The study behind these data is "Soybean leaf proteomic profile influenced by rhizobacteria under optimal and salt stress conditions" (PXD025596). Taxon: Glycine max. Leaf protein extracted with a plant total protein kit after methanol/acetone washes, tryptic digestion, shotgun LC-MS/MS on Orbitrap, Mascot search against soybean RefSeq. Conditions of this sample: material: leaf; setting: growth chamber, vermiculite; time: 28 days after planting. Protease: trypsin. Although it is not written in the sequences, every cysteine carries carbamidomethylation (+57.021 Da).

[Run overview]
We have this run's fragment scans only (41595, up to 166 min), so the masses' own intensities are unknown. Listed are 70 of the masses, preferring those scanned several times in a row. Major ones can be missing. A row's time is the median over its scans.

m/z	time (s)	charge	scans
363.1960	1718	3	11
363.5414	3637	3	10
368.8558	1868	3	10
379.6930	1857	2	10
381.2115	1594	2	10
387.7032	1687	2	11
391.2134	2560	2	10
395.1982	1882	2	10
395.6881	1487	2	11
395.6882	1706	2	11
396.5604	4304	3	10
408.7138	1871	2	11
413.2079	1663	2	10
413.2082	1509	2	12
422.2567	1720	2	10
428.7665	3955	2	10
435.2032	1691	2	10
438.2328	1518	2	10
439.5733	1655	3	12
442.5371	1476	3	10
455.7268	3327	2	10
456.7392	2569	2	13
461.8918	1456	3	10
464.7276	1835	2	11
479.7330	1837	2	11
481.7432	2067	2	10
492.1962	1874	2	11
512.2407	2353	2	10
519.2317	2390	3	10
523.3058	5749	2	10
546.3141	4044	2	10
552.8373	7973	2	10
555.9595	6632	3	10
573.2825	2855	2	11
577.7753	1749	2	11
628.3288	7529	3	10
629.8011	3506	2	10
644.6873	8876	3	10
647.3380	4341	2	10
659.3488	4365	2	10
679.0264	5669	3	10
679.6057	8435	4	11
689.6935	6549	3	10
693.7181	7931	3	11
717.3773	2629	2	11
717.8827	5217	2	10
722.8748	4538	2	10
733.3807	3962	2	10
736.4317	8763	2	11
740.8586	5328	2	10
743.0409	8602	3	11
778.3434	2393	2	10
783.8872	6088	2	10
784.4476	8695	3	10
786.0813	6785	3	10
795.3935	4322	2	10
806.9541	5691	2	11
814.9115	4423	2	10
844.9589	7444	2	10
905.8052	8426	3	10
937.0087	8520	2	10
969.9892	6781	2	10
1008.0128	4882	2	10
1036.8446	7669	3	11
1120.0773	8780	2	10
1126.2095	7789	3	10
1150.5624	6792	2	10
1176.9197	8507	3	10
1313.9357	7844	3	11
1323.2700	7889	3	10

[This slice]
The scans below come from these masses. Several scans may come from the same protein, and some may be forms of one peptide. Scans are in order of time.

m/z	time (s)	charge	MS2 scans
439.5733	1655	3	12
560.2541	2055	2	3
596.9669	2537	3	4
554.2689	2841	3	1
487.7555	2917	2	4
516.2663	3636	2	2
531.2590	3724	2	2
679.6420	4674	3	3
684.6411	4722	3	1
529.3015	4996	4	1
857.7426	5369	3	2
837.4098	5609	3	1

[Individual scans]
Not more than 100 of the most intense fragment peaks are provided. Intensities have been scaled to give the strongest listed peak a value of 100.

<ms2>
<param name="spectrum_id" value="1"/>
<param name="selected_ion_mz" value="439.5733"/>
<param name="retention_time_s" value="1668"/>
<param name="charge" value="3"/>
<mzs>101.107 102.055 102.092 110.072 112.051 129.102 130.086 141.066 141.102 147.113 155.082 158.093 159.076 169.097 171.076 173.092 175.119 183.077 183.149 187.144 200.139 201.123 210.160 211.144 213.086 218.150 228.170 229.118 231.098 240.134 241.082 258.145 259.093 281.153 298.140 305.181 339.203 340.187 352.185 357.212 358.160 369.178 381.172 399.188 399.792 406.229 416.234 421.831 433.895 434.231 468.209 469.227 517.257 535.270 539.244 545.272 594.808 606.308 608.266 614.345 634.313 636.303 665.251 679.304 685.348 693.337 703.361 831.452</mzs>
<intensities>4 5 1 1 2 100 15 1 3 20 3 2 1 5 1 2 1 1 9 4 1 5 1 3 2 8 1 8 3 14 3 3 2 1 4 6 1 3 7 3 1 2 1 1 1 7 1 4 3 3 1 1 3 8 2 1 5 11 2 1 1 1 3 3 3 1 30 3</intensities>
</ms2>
Top hit: KVEEKPAETSAK - confident, 99%
Annotation:
* 147.11 = y1+
* 218.15 = y2+
* 305.18 = y3+
* 406.23 = y4+
* 535.27 = y5+
* 606.31 = y6+
* 703.36 = y7+
* 352.19 = y7++
* 831.45 = y8+
* 416.23 = y8++
* 545.27 = y10++
* 594.81 = y11++
* 228.17 = b2+
* 357.21 = b3+
* 614.35 = b5+
* 129.10 = y1-H2O+
* 130.09 = y1-NH3+
* 200.14 = y2-H2O+
* 201.12 = y2-NH3+
* 517.26 = y5-H2O+
* 685.35 = y7-H2O+
* 210.16 = b2-H2O+
* 211.14 = b2-NH3+
* 339.20 = b3-H2O+
* 340.19 = b3-NH3+
* 469.23 = b4-NH3+
* 101.11 = a1+
* 433.90 = precursor-NH3+++
* 141.07 = internal SA-H2O
* 141.10 = internal PA-CO
* 159.08 = internal SA
* 169.10 = internal PA
* 213.09 = internal ET-H2O
* 229.12 = internal VE
* 231.10 = internal ET
* 240.13 = internal EK-H2O
* 241.08 = internal EE-H2O
* 258.15 = internal EK
* 259.09 = internal EE
* 298.14 = internal PAE
* 358.16 = internal VEE
* 399.19 = internal PAET
* 102.06 = imm E
* 434.23 = precursor-NH3+++ iso1

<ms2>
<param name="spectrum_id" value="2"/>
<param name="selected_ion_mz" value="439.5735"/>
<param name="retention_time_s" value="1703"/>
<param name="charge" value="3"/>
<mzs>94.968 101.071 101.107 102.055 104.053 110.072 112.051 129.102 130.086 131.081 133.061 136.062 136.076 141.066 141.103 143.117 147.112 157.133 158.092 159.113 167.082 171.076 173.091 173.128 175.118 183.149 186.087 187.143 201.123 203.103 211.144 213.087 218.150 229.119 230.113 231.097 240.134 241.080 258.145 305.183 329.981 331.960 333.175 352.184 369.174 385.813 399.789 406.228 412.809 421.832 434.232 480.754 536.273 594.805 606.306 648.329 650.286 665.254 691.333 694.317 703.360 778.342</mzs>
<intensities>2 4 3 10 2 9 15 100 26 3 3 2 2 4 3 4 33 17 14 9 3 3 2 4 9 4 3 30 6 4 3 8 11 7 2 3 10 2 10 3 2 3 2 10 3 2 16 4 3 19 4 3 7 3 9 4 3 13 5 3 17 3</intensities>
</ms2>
Same precursor as scan 1. Recurring here: that scan's y1+, y2+, y3+, y4+, y6+, y7+, y7++ and y11++.
Top hit: KVEEKPAETSAK - confident, 99%
Annotation:
* 147.11 = y1+
* 218.15 = y2+
* 305.18 = y3+
* 406.23 = y4+
* 606.31 = y6+
* 703.36 = y7+
* 352.18 = y7++
* 480.75 = y9++
* 594.81 = y11++
* 129.10 = y1-H2O+
* 130.09 = y1-NH3+
* 201.12 = y2-NH3+
* 536.27 = y10-H2O++
* 211.14 = b2-NH3+
* 101.11 = a1+
* 102.06 = imm E

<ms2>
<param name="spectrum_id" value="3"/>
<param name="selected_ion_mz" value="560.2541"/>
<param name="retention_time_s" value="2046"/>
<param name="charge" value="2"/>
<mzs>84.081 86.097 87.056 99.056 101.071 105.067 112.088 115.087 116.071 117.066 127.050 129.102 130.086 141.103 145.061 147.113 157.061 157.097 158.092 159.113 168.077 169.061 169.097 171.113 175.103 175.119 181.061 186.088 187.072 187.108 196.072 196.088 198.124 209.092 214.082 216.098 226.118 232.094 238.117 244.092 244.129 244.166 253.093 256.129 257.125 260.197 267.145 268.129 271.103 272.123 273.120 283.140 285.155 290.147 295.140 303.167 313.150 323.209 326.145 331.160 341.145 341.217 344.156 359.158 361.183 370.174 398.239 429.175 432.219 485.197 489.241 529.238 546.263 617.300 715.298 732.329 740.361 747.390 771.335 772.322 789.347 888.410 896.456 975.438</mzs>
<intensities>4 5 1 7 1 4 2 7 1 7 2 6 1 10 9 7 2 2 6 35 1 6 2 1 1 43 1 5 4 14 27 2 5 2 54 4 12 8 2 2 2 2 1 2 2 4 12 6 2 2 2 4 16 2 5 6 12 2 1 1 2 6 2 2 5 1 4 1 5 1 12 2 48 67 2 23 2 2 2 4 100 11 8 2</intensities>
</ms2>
Top hit: GSSVGDAGGAADR - confident, 99%
Annotation:
* 175.12 = y1+
* 290.15 = y2+
* 361.18 = y3+
* 432.22 = y4+
* 489.24 = y5+
* 546.26 = y6+
* 617.30 = y7+
* 732.33 = y8+
* 789.35 = y9+
* 888.41 = y10+
* 145.06 = b2+
* 232.09 = b3+
* 331.16 = b4+
* 158.09 = y1-NH3+
* 273.12 = y2-NH3+
* 344.16 = y3-NH3+
* 529.24 = y6-NH3+
* 715.30 = y8-NH3+
* 771.34 = y9-H2O+
* 772.32 = y9-NH3+
* 127.05 = b2-H2O+
* 214.08 = b3-H2O+
* 313.15 = b4-H2O+
* 370.17 = b5-H2O+
* 485.20 = b6-H2O+
* 117.07 = a2+
* 303.17 = a4+
* 129.10 = internal VG-CO
* 157.10 = internal VG
* 159.11 = internal SV-CO
* 169.10 = internal SV-H2O
* 186.09 = internal AGG
* 187.07 = internal DA
* 187.11 = internal SV
* 226.12 = internal SVG-H2O
* 244.09 = internal GDA
* 244.13 = internal SVG
* 257.13 = internal AGGA
* 272.12 = internal VGD
* 359.16 = internal SVGD
* 112.09 = imm R-NH3

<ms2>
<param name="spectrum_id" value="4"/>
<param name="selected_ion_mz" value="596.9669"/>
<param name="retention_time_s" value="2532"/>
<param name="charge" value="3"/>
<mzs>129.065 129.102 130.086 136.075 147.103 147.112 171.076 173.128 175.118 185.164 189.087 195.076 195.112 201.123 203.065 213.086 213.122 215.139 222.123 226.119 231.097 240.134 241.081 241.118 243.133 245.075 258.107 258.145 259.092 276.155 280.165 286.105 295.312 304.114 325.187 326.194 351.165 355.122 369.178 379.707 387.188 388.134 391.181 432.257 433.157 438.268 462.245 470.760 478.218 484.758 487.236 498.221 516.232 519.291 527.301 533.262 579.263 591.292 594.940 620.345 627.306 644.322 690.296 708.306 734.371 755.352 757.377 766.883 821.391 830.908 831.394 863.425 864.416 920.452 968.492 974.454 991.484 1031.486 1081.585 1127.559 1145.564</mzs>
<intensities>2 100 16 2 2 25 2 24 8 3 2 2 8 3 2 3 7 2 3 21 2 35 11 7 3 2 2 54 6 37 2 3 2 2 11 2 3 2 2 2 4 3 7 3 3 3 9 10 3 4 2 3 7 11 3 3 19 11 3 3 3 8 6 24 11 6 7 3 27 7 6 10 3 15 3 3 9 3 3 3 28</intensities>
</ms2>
Top hit: KEEEKPQVIETSDEK - confident, 99%
Annotation:
* 147.11 = y1+
* 276.16 = y2+
* 391.18 = y3+
* 478.22 = y4+
* 579.26 = y5+
* 708.31 = y6+
* 821.39 = y7+
* 920.45 = y8+
* 1145.56 = y10+
* 830.91 = y14++
* 258.15 = b2+
* 387.19 = b3+
* 516.23 = b4+
* 644.32 = b5+
* 968.49 = b8+
* 484.76 = b8++
* 1081.59 = b9+
* 757.38 = b13++
* 129.10 = y1-H2O+
* 130.09 = y1-NH3+
* 231.10 = y4-NH3++
* 690.30 = y6-H2O+
* 1031.49 = y9-NH3+
* 1127.56 = y10-H2O+
* 240.13 = b2-H2O+
* 241.12 = b2-NH3+
* 369.18 = b3-H2O+
* 498.22 = b4-H2O+
* 627.31 = b5-NH3+
* 591.29 = precursor-NH3+++
* 171.08 = internal TS-H2O
* 189.09 = internal TS
* 203.07 = internal SD
* 215.14 = internal IE-CO
* 226.12 = internal PQ
* 241.08 = internal EE-H2O
* 243.13 = internal IE
* 245.08 = internal DE
* 259.09 = internal EE
* 286.11 = internal TSD-H2O
* 304.11 = internal TSD
* 325.19 = internal PQV
* 388.13 = internal EEE
* 433.16 = internal ETSD
* 438.27 = internal PQVI

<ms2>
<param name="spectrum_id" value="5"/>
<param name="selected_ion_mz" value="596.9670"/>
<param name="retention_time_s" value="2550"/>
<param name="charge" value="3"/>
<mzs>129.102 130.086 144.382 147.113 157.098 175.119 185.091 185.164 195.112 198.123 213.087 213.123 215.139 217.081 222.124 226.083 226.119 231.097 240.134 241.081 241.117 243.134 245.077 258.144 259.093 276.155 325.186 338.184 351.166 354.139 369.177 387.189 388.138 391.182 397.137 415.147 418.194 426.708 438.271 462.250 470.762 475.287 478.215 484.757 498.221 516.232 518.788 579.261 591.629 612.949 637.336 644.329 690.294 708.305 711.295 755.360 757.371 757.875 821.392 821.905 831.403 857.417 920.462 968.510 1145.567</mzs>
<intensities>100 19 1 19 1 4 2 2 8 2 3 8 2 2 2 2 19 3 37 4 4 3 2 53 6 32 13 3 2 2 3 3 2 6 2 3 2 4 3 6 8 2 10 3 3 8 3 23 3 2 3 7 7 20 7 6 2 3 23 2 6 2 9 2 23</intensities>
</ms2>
Same precursor as scan 4 and at about the same time. Shared peaks include scan 4's y2+, y3+, y4+, y5+, y6+, y7+, y8+ and y10+.
Top hit: KEEEKPQVIETSDEK - confident, 99%
Annotation:
* 147.11 = y1+
* 276.16 = y2+
* 391.18 = y3+
* 478.22 = y4+
* 579.26 = y5+
* 708.31 = y6+
* 821.39 = y7+
* 920.46 = y8+
* 1145.57 = y10+
* 637.34 = y11++
* 258.14 = b2+
* 387.19 = b3+
* 516.23 = b4+
* 644.33 = b5+
* 968.51 = b8+
* 484.76 = b8++
* 757.37 = b13++
* 821.91 = b14++
* 129.10 = y1-H2O+
* 130.09 = y1-NH3+
* 231.10 = y4-NH3++
* 690.29 = y6-H2O+
* 757.88 = y13-NH3++
* 240.13 = b2-H2O+
* 241.12 = b2-NH3+
* 369.18 = b3-H2O+
* 185.09 = b3-H2O++
* 498.22 = b4-H2O+
* 426.71 = b7-NH3++
* 198.12 = internal PQ-CO
* 215.14 = internal IE-CO
* 217.08 = internal DE-CO
* 226.12 = internal PQ
* 241.08 = internal EE-H2O
* 243.13 = internal IE
* 245.08 = internal DE
* 259.09 = internal EE
* 325.19 = internal PQV
* 388.14 = internal EEE
* 438.27 = internal PQVI

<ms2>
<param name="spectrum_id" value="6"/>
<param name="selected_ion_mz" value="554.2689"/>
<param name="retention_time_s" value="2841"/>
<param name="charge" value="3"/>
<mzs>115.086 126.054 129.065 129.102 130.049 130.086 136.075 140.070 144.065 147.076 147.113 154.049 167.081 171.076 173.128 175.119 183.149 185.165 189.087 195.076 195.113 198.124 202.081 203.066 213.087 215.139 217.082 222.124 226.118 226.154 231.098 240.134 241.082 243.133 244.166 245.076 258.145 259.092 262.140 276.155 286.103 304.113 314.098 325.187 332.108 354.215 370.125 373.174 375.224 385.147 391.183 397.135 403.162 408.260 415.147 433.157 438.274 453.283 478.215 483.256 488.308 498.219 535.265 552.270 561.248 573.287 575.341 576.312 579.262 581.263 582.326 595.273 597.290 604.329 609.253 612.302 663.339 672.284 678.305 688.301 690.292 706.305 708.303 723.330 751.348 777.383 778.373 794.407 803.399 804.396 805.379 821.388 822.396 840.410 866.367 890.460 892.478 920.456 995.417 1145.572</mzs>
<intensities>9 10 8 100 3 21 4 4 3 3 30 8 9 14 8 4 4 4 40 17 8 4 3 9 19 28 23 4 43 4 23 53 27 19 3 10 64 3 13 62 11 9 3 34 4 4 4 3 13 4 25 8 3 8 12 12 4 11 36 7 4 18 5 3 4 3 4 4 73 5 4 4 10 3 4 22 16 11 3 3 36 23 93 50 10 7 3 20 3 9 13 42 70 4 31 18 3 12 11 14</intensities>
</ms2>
Relative to scan 4, this peptide measures about 128.09 Da lighter. The peaks in common include that scan's y2+, y3+, y4+, y5+, y6+, y7+, y8+ and y10+. Moved by the same mass: scan 4's b3+ to 259.09 (b2+ here), b8+ to 840.41 (b7+ here).
Top hit: EEEKPQVIETSDEK - confident, 99%
Annotation:
* 147.11 = y1+
* 276.16 = y2+
* 391.18 = y3+
* 478.22 = y4+
* 579.26 = y5+
* 708.30 = y6+
* 821.39 = y7+
* 920.46 = y8+
* 1145.57 = y10+
* 573.29 = y10++
* 259.09 = b2+
* 840.41 = b7+
* 129.10 = y1-H2O+
* 130.09 = y1-NH3+
* 258.15 = y2-H2O+
* 373.17 = y3-H2O+
* 561.25 = y5-H2O+
* 690.29 = y6-H2O+
* 241.08 = b2-H2O+
* 370.13 = b3-H2O+
* 498.22 = b4-H2O+
* 595.27 = b5-H2O+
* 723.33 = b6-H2O+
* 822.40 = b7-H2O+
* 231.10 = a2+
* 171.08 = internal TS-H2O
* 189.09 = internal TS
* 198.12 = internal PQ-CO
* 203.07 = internal SD
* 215.14 = internal IE-CO
* 217.08 = internal DE-CO
* 226.12 = internal PQ
* 226.15 = internal KP
* 243.13 = internal IE
* 245.08 = internal DE
* 286.10 = internal TSD-H2O
* 304.11 = internal TSD
* 314.10 = internal SDE-H2O
* 325.19 = internal PQV
* 332.11 = internal SDE
* 354.22 = internal KPQ
* 433.16 = internal ETSD
* 438.27 = internal PQVI
* 453.28 = internal KPQV
* 483.26 = internal EKPQ

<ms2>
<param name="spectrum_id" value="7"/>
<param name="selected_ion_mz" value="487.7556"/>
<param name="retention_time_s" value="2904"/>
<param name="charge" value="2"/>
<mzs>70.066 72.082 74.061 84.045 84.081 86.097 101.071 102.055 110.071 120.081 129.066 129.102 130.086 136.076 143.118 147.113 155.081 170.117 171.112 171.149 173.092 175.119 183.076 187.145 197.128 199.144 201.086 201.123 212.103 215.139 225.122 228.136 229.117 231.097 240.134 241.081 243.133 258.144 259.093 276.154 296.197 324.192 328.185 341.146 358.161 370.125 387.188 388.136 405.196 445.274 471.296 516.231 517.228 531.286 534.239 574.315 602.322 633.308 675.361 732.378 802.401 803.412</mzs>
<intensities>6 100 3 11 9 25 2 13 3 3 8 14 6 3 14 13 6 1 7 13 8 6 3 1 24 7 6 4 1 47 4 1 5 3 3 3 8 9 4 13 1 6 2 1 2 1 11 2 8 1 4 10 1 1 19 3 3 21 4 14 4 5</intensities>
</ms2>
Top hit: EIVVEEEK - confident, 99%
Annotation:
* 147.11 = y1+
* 276.15 = y2+
* 405.20 = y3+
* 534.24 = y4+
* 633.31 = y5+
* 732.38 = y6+
* 243.13 = b2+
* 129.10 = y1-H2O+
* 130.09 = y1-NH3+
* 258.14 = y2-H2O+
* 387.19 = y3-H2O+
* 516.23 = y4-H2O+
* 225.12 = b2-H2O+
* 324.19 = b3-H2O+
* 102.06 = a1+
* 215.14 = a2+
* 171.15 = internal VV-CO
* 199.14 = internal VV
* 201.12 = internal VE-CO
* 229.12 = internal VE
* 231.10 = internal EE-CO
* 241.08 = internal EE-H2O
* 259.09 = internal EE
* 328.19 = internal VVE
* 358.16 = internal VEE
* 370.13 = internal EEE-H2O
* 388.14 = internal EEE
* 72.08 = imm V
* 84.05 = imm E-H2O
* 84.08 = imm K-NH3
* 86.10 = imm L/I

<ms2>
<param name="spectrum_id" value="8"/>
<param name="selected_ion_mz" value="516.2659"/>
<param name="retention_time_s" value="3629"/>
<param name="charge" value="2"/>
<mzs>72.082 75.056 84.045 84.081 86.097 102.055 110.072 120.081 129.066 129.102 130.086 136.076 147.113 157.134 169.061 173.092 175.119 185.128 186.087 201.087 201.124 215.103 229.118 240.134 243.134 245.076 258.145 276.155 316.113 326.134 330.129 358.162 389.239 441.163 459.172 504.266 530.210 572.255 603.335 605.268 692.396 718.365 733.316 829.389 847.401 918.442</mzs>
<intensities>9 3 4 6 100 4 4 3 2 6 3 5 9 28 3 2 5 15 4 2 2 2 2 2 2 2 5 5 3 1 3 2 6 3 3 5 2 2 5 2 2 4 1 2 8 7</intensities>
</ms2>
Top hit: LAEDVDLEK - confident, 99%
Annotation:
* 147.11 = y1+
* 276.16 = y2+
* 389.24 = y3+
* 504.27 = y4+
* 603.34 = y5+
* 718.37 = y6+
* 847.40 = y7+
* 918.44 = y8+
* 185.13 = b2+
* 129.10 = y1-H2O+
* 130.09 = y1-NH3+
* 258.15 = y2-H2O+
* 829.39 = y7-H2O+
* 157.13 = a2+
* 173.09 = internal AE-CO
* 201.09 = internal AE
* 201.12 = internal DL-CO
* 215.10 = internal DV
* 229.12 = internal DL
* 243.13 = internal LE
* 245.08 = internal ED
* 316.11 = internal AED
* 330.13 = internal DVD
* 358.16 = internal DLE
* 459.17 = internal EDVD
* 72.08 = imm V
* 84.05 = imm E-H2O
* 84.08 = imm K-NH3
* 86.10 = imm L/I
* 102.06 = imm E

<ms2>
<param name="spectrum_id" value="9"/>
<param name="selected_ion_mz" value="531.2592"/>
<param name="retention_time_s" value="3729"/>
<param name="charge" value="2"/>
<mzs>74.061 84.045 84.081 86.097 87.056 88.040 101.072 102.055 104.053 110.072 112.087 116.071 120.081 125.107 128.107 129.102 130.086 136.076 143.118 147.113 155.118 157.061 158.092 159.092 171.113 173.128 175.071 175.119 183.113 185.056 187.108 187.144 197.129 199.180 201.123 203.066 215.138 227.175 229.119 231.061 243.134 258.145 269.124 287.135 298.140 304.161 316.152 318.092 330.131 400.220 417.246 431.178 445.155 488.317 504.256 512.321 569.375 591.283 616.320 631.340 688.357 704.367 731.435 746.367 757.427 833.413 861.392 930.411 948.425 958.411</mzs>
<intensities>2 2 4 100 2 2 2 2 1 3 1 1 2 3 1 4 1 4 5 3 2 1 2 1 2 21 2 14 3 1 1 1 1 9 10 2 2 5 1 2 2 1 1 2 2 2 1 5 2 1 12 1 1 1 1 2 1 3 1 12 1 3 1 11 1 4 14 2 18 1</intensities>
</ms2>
Top hit: LSDDVDLER - confident, 99%
Annotation:
* 175.12 = y1+
* 304.16 = y2+
* 417.25 = y3+
* 631.34 = y5+
* 746.37 = y6+
* 861.39 = y7+
* 948.43 = y8+
* 201.12 = b2+
* 316.15 = b3+
* 431.18 = b4+
* 158.09 = y1-NH3+
* 287.14 = y2-NH3+
* 400.22 = y3-NH3+
* 930.41 = y8-H2O+
* 183.11 = b2-H2O+
* 298.14 = b3-H2O+
* 173.13 = a2+
* 175.07 = internal SD-CO
* 185.06 = internal SD-H2O
* 203.07 = internal SD
* 215.14 = internal LE-CO
* 229.12 = internal DL
* 231.06 = internal DD
* 243.13 = internal LE
* 318.09 = internal SDD
* 330.13 = internal DDV
* 445.16 = internal DDVD
* 84.05 = imm E-H2O
* 86.10 = imm L/I
* 88.04 = imm D
* 102.06 = imm E
* 112.09 = imm R-NH3

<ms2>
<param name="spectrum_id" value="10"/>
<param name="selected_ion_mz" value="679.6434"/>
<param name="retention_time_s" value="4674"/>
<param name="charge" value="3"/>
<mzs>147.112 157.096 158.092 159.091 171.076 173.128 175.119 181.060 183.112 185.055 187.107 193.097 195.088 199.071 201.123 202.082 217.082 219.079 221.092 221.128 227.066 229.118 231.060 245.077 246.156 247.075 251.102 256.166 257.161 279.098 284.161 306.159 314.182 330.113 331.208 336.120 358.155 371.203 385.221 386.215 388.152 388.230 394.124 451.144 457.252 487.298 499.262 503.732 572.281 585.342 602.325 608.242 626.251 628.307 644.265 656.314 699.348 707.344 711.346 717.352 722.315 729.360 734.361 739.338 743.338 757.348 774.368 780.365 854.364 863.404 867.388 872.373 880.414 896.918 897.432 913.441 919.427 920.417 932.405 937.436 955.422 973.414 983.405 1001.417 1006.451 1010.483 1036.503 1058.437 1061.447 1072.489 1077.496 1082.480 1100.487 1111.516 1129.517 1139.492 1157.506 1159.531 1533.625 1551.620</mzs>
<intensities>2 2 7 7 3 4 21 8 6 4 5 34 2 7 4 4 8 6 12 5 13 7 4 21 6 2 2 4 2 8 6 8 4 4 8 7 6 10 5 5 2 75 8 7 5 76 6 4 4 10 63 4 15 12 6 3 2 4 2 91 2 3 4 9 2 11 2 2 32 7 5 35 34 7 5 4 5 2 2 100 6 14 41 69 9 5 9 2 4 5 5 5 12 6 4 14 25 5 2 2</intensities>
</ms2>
Top hit: EDENRLDEVGYDDVGGVR - confident, 99%
Annotation:
* 175.12 = y1+
* 331.21 = y3+
* 388.23 = y4+
* 487.30 = y5+
* 602.33 = y6+
* 717.35 = y7+
* 880.41 = y8+
* 937.44 = y9+
* 1036.50 = y10+
* 896.92 = y16++
* 245.08 = b2+
* 644.27 = b5+
* 757.35 = b6+
* 872.37 = b7+
* 1001.42 = b8+
* 1100.49 = b9+
* 1157.51 = b10+
* 158.09 = y1-NH3+
* 257.16 = y2-NH3+
* 314.18 = y3-NH3+
* 371.20 = y4-NH3+
* 699.35 = y7-H2O+
* 919.43 = y9-H2O+
* 920.42 = y9-NH3+
* 227.07 = b2-H2O+
* 626.25 = b5-H2O+
* 739.34 = b6-H2O+
* 854.36 = b7-H2O+
* 983.41 = b8-H2O+
* 1082.48 = b9-H2O+
* 1139.49 = b10-H2O+
* 217.08 = a2+
* 1072.49 = a9+
* 1129.52 = a10+
* 157.10 = internal VG
* 193.10 = internal GY-CO
* 201.12 = internal LD-CO
* 221.09 = internal GY
* 229.12 = internal LD
* 231.06 = internal DD
* 251.10 = internal YD-CO
* 279.10 = internal YD
* 336.12 = internal GYD
* 385.22 = internal RLD
* 394.12 = internal YDD
* 451.14 = internal GYDD
* 499.26 = internal NRLD

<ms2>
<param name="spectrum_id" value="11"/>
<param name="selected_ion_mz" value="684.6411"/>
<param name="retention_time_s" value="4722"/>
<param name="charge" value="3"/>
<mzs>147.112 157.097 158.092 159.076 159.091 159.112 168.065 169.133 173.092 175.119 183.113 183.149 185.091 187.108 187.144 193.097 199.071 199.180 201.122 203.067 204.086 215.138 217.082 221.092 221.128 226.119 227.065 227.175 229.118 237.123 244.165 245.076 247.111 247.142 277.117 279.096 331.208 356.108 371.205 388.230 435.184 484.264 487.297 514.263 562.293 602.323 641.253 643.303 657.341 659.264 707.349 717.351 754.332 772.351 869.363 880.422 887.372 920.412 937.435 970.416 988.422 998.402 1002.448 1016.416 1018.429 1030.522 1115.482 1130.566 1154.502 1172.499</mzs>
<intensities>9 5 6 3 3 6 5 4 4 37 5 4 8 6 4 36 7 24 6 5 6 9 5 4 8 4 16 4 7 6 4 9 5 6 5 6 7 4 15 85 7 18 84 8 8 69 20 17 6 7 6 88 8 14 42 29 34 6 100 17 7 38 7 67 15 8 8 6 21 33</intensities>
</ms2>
Top hit: EDEERLDEVGYDDVGGVR - confident, 99%
Annotation:
* 175.12 = y1+
* 331.21 = y3+
* 388.23 = y4+
* 487.30 = y5+
* 602.32 = y6+
* 717.35 = y7+
* 880.42 = y8+
* 937.44 = y9+
* 245.08 = b2+
* 659.26 = b5+
* 772.35 = b6+
* 887.37 = b7+
* 1016.42 = b8+
* 1115.48 = b9+
* 1172.50 = b10+
* 158.09 = y1-NH3+
* 371.21 = y4-NH3+
* 920.41 = y9-NH3+
* 227.07 = b2-H2O+
* 356.11 = b3-H2O+
* 641.25 = b5-H2O+
* 754.33 = b6-H2O+
* 869.36 = b7-H2O+
* 435.18 = b7-H2O++
* 998.40 = b8-H2O+
* 1154.50 = b10-H2O+
* 217.08 = a2+
* 988.42 = a8+
* 157.10 = internal VG
* 193.10 = internal GY-CO
* 201.12 = internal LD-CO
* 221.09 = internal GY
* 229.12 = internal LD
* 279.10 = internal YD
* 514.26 = internal ERLD

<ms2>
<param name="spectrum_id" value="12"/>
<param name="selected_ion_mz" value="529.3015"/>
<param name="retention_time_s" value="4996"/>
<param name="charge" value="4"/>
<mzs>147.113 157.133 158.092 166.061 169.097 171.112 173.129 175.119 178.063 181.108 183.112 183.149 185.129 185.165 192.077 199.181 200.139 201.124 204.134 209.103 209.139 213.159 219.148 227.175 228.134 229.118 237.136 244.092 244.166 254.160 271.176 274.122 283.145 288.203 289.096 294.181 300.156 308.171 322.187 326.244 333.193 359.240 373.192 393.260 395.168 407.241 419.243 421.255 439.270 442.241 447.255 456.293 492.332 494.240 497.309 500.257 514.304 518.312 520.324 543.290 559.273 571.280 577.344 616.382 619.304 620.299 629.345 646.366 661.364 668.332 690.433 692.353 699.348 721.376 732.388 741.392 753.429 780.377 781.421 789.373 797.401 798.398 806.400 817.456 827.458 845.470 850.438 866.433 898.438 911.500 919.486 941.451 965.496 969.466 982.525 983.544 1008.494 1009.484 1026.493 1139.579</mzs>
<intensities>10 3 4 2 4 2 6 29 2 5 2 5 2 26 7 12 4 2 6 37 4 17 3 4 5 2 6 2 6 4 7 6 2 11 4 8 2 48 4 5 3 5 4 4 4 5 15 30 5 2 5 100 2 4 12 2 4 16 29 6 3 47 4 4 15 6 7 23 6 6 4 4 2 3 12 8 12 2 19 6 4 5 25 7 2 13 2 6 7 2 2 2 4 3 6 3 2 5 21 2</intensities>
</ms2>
Top hit: AHVIVIGATNRPNSIDPALR - confident, 99%
Annotation:
* 175.12 = y1+
* 288.20 = y2+
* 359.24 = y3+
* 456.29 = y4+
* 982.53 = y9+
* 741.39 = y14++
* 209.10 = b2+
* 308.17 = b3+
* 421.26 = b4+
* 520.32 = b5+
* 690.43 = b7+
* 158.09 = y1-NH3+
* 271.18 = y2-NH3+
* 439.27 = y4-NH3+
* 753.43 = y7-H2O+
* 965.50 = y9-NH3+
* 732.39 = y14-H2O++
* 181.11 = a2+
* 393.26 = a4+
* 492.33 = a5+
* 326.24 = internal IVI

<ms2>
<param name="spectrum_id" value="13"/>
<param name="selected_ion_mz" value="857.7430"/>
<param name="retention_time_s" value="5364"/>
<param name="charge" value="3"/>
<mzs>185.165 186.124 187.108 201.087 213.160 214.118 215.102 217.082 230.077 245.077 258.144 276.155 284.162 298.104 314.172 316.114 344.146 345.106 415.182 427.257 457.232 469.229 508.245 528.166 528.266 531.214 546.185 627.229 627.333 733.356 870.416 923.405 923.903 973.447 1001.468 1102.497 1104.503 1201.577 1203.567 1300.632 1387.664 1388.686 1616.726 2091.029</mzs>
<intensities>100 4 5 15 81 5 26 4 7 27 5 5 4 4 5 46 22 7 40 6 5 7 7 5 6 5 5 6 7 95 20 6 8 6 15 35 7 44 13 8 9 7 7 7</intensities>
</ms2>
Top hit: LVVDEAVNDDNSVVTMHPQTMEK - confident, 99%
Annotation:
* 276.16 = y2+
* 508.25 = y4+
* 733.36 = y6+
* 870.42 = y7+
* 1001.47 = y8+
* 1102.50 = y9+
* 1201.58 = y10+
* 1300.63 = y11+
* 1387.66 = y12+
* 1616.73 = y14+
* 923.41 = y16++
* 213.16 = b2+
* 427.26 = b4+
* 627.33 = b6+
* 258.14 = y2-H2O+
* 185.17 = a2+
* 186.12 = internal VN-CO
* 187.11 = internal SV
* 201.09 = internal EA
* 214.12 = internal VN
* 215.10 = internal VD
* 217.08 = internal DE-CO
* 230.08 = internal ND
* 245.08 = internal DE
* 298.10 = internal DEA-H2O
* 314.17 = internal VVD
* 316.11 = internal DEA
* 344.15 = internal VDE
* 345.11 = internal NDD
* 415.18 = internal VDEA
* 923.90 = y16++ iso1

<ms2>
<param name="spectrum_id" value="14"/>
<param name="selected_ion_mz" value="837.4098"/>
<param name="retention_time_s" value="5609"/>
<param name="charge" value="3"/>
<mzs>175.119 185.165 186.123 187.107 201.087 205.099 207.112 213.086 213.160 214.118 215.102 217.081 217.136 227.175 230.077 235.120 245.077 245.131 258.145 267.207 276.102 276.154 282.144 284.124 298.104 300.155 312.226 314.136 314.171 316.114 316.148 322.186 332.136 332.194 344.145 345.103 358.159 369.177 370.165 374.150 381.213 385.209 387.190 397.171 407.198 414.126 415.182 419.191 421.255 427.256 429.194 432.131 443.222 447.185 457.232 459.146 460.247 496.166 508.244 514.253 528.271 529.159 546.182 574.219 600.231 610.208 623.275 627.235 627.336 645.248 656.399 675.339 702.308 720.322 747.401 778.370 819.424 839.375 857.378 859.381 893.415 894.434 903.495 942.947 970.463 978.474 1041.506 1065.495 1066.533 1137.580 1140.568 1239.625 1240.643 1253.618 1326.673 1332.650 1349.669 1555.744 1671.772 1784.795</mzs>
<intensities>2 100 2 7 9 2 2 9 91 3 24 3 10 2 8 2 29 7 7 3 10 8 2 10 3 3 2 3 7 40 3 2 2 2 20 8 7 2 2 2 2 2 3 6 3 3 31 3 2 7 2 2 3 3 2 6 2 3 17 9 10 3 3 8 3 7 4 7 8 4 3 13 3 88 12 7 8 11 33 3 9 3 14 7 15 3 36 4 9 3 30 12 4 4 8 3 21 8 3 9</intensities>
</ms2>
Top hit: LVVDEAVNDDNSVVALHPDTMEK - confident, 99%
Annotation:
* 276.15 = y2+
* 407.20 = y3+
* 508.24 = y4+
* 623.28 = y5+
* 720.32 = y6+
* 857.38 = y7+
* 429.19 = y7++
* 970.46 = y8+
* 1041.51 = y9+
* 1140.57 = y10+
* 1239.63 = y11+
* 1326.67 = y12+
* 1555.74 = y14+
* 778.37 = y14++
* 1784.80 = y16+
* 213.16 = b2+
* 312.23 = b3+
* 427.26 = b4+
* 627.34 = b6+
* 258.15 = y2-H2O+
* 702.31 = y6-H2O+
* 839.38 = y7-H2O+
* 185.17 = a2+
* 186.12 = internal VN-CO
* 187.11 = internal SV
* 201.09 = internal EA
* 213.09 = internal PD
* 214.12 = internal VN
* 215.10 = internal VD
* 217.08 = internal DT
* 230.08 = internal ND
* 235.12 = internal HP
* 245.08 = internal DE
* 282.14 = internal EAV-H2O
* 298.10 = internal DEA-H2O
* 300.16 = internal EAV
* 314.14 = internal PDT
* 314.17 = internal VVD
* 316.11 = internal DEA
* 322.19 = internal ALH
* 344.15 = internal VDE
* 345.10 = internal NDD
* 415.18 = internal VDEA
* 421.26 = internal VALH
* 459.15 = internal NDDN
* 574.22 = internal PDTME

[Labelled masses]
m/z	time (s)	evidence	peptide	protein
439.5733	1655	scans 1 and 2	KVEEKPAETSAK	Plasma membrane-associated cation-binding protein 1 (I1MGS2)
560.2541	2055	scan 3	GSSVGDAGGAADR	CDC48
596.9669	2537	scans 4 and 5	KEEEKPQVIETSDEK	Plasma membrane-associated cation-binding protein 1 (I1MGS2)
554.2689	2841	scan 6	EEEKPQVIETSDEK	Plasma membrane-associated cation-binding protein 1 (I1MGS2)
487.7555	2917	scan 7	EIVVEEEK	Plasma membrane-associated cation-binding protein 1 (I1MGS2)
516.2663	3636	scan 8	LAEDVDLEK	a variant or close relative of CDC48
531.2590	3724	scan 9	LSDDVDLER	CDC48
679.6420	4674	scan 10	EDENRLDEVGYDDVGGVR	a variant or close relative of CDC48
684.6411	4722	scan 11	EDEERLDEVGYDDVGGVR	CDC48
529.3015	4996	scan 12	AHVIVIGATNRPNSIDPALR	CDC48
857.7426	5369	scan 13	LVVDEAVNDDNSVVTMHPQTMEK	CDC48
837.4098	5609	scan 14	LVVDEAVNDDNSVVALHPDTMEK	a variant or close relative of CDC48

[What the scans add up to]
- Scans 1, 2, 4, 5, 6 and 7: 4 peptides of Plasma membrane-associated cation-binding protein 1 (LOC100786734, I1MGS2). These scans cover residues 159-166 and 171-197 of its 218 residues.
- Scans 3, 8, 9, 10, 11, 12, 13 and 14: 8 peptides of Cell division cycle protein 48 homolog (CDC48, P54774) or of its close relatives.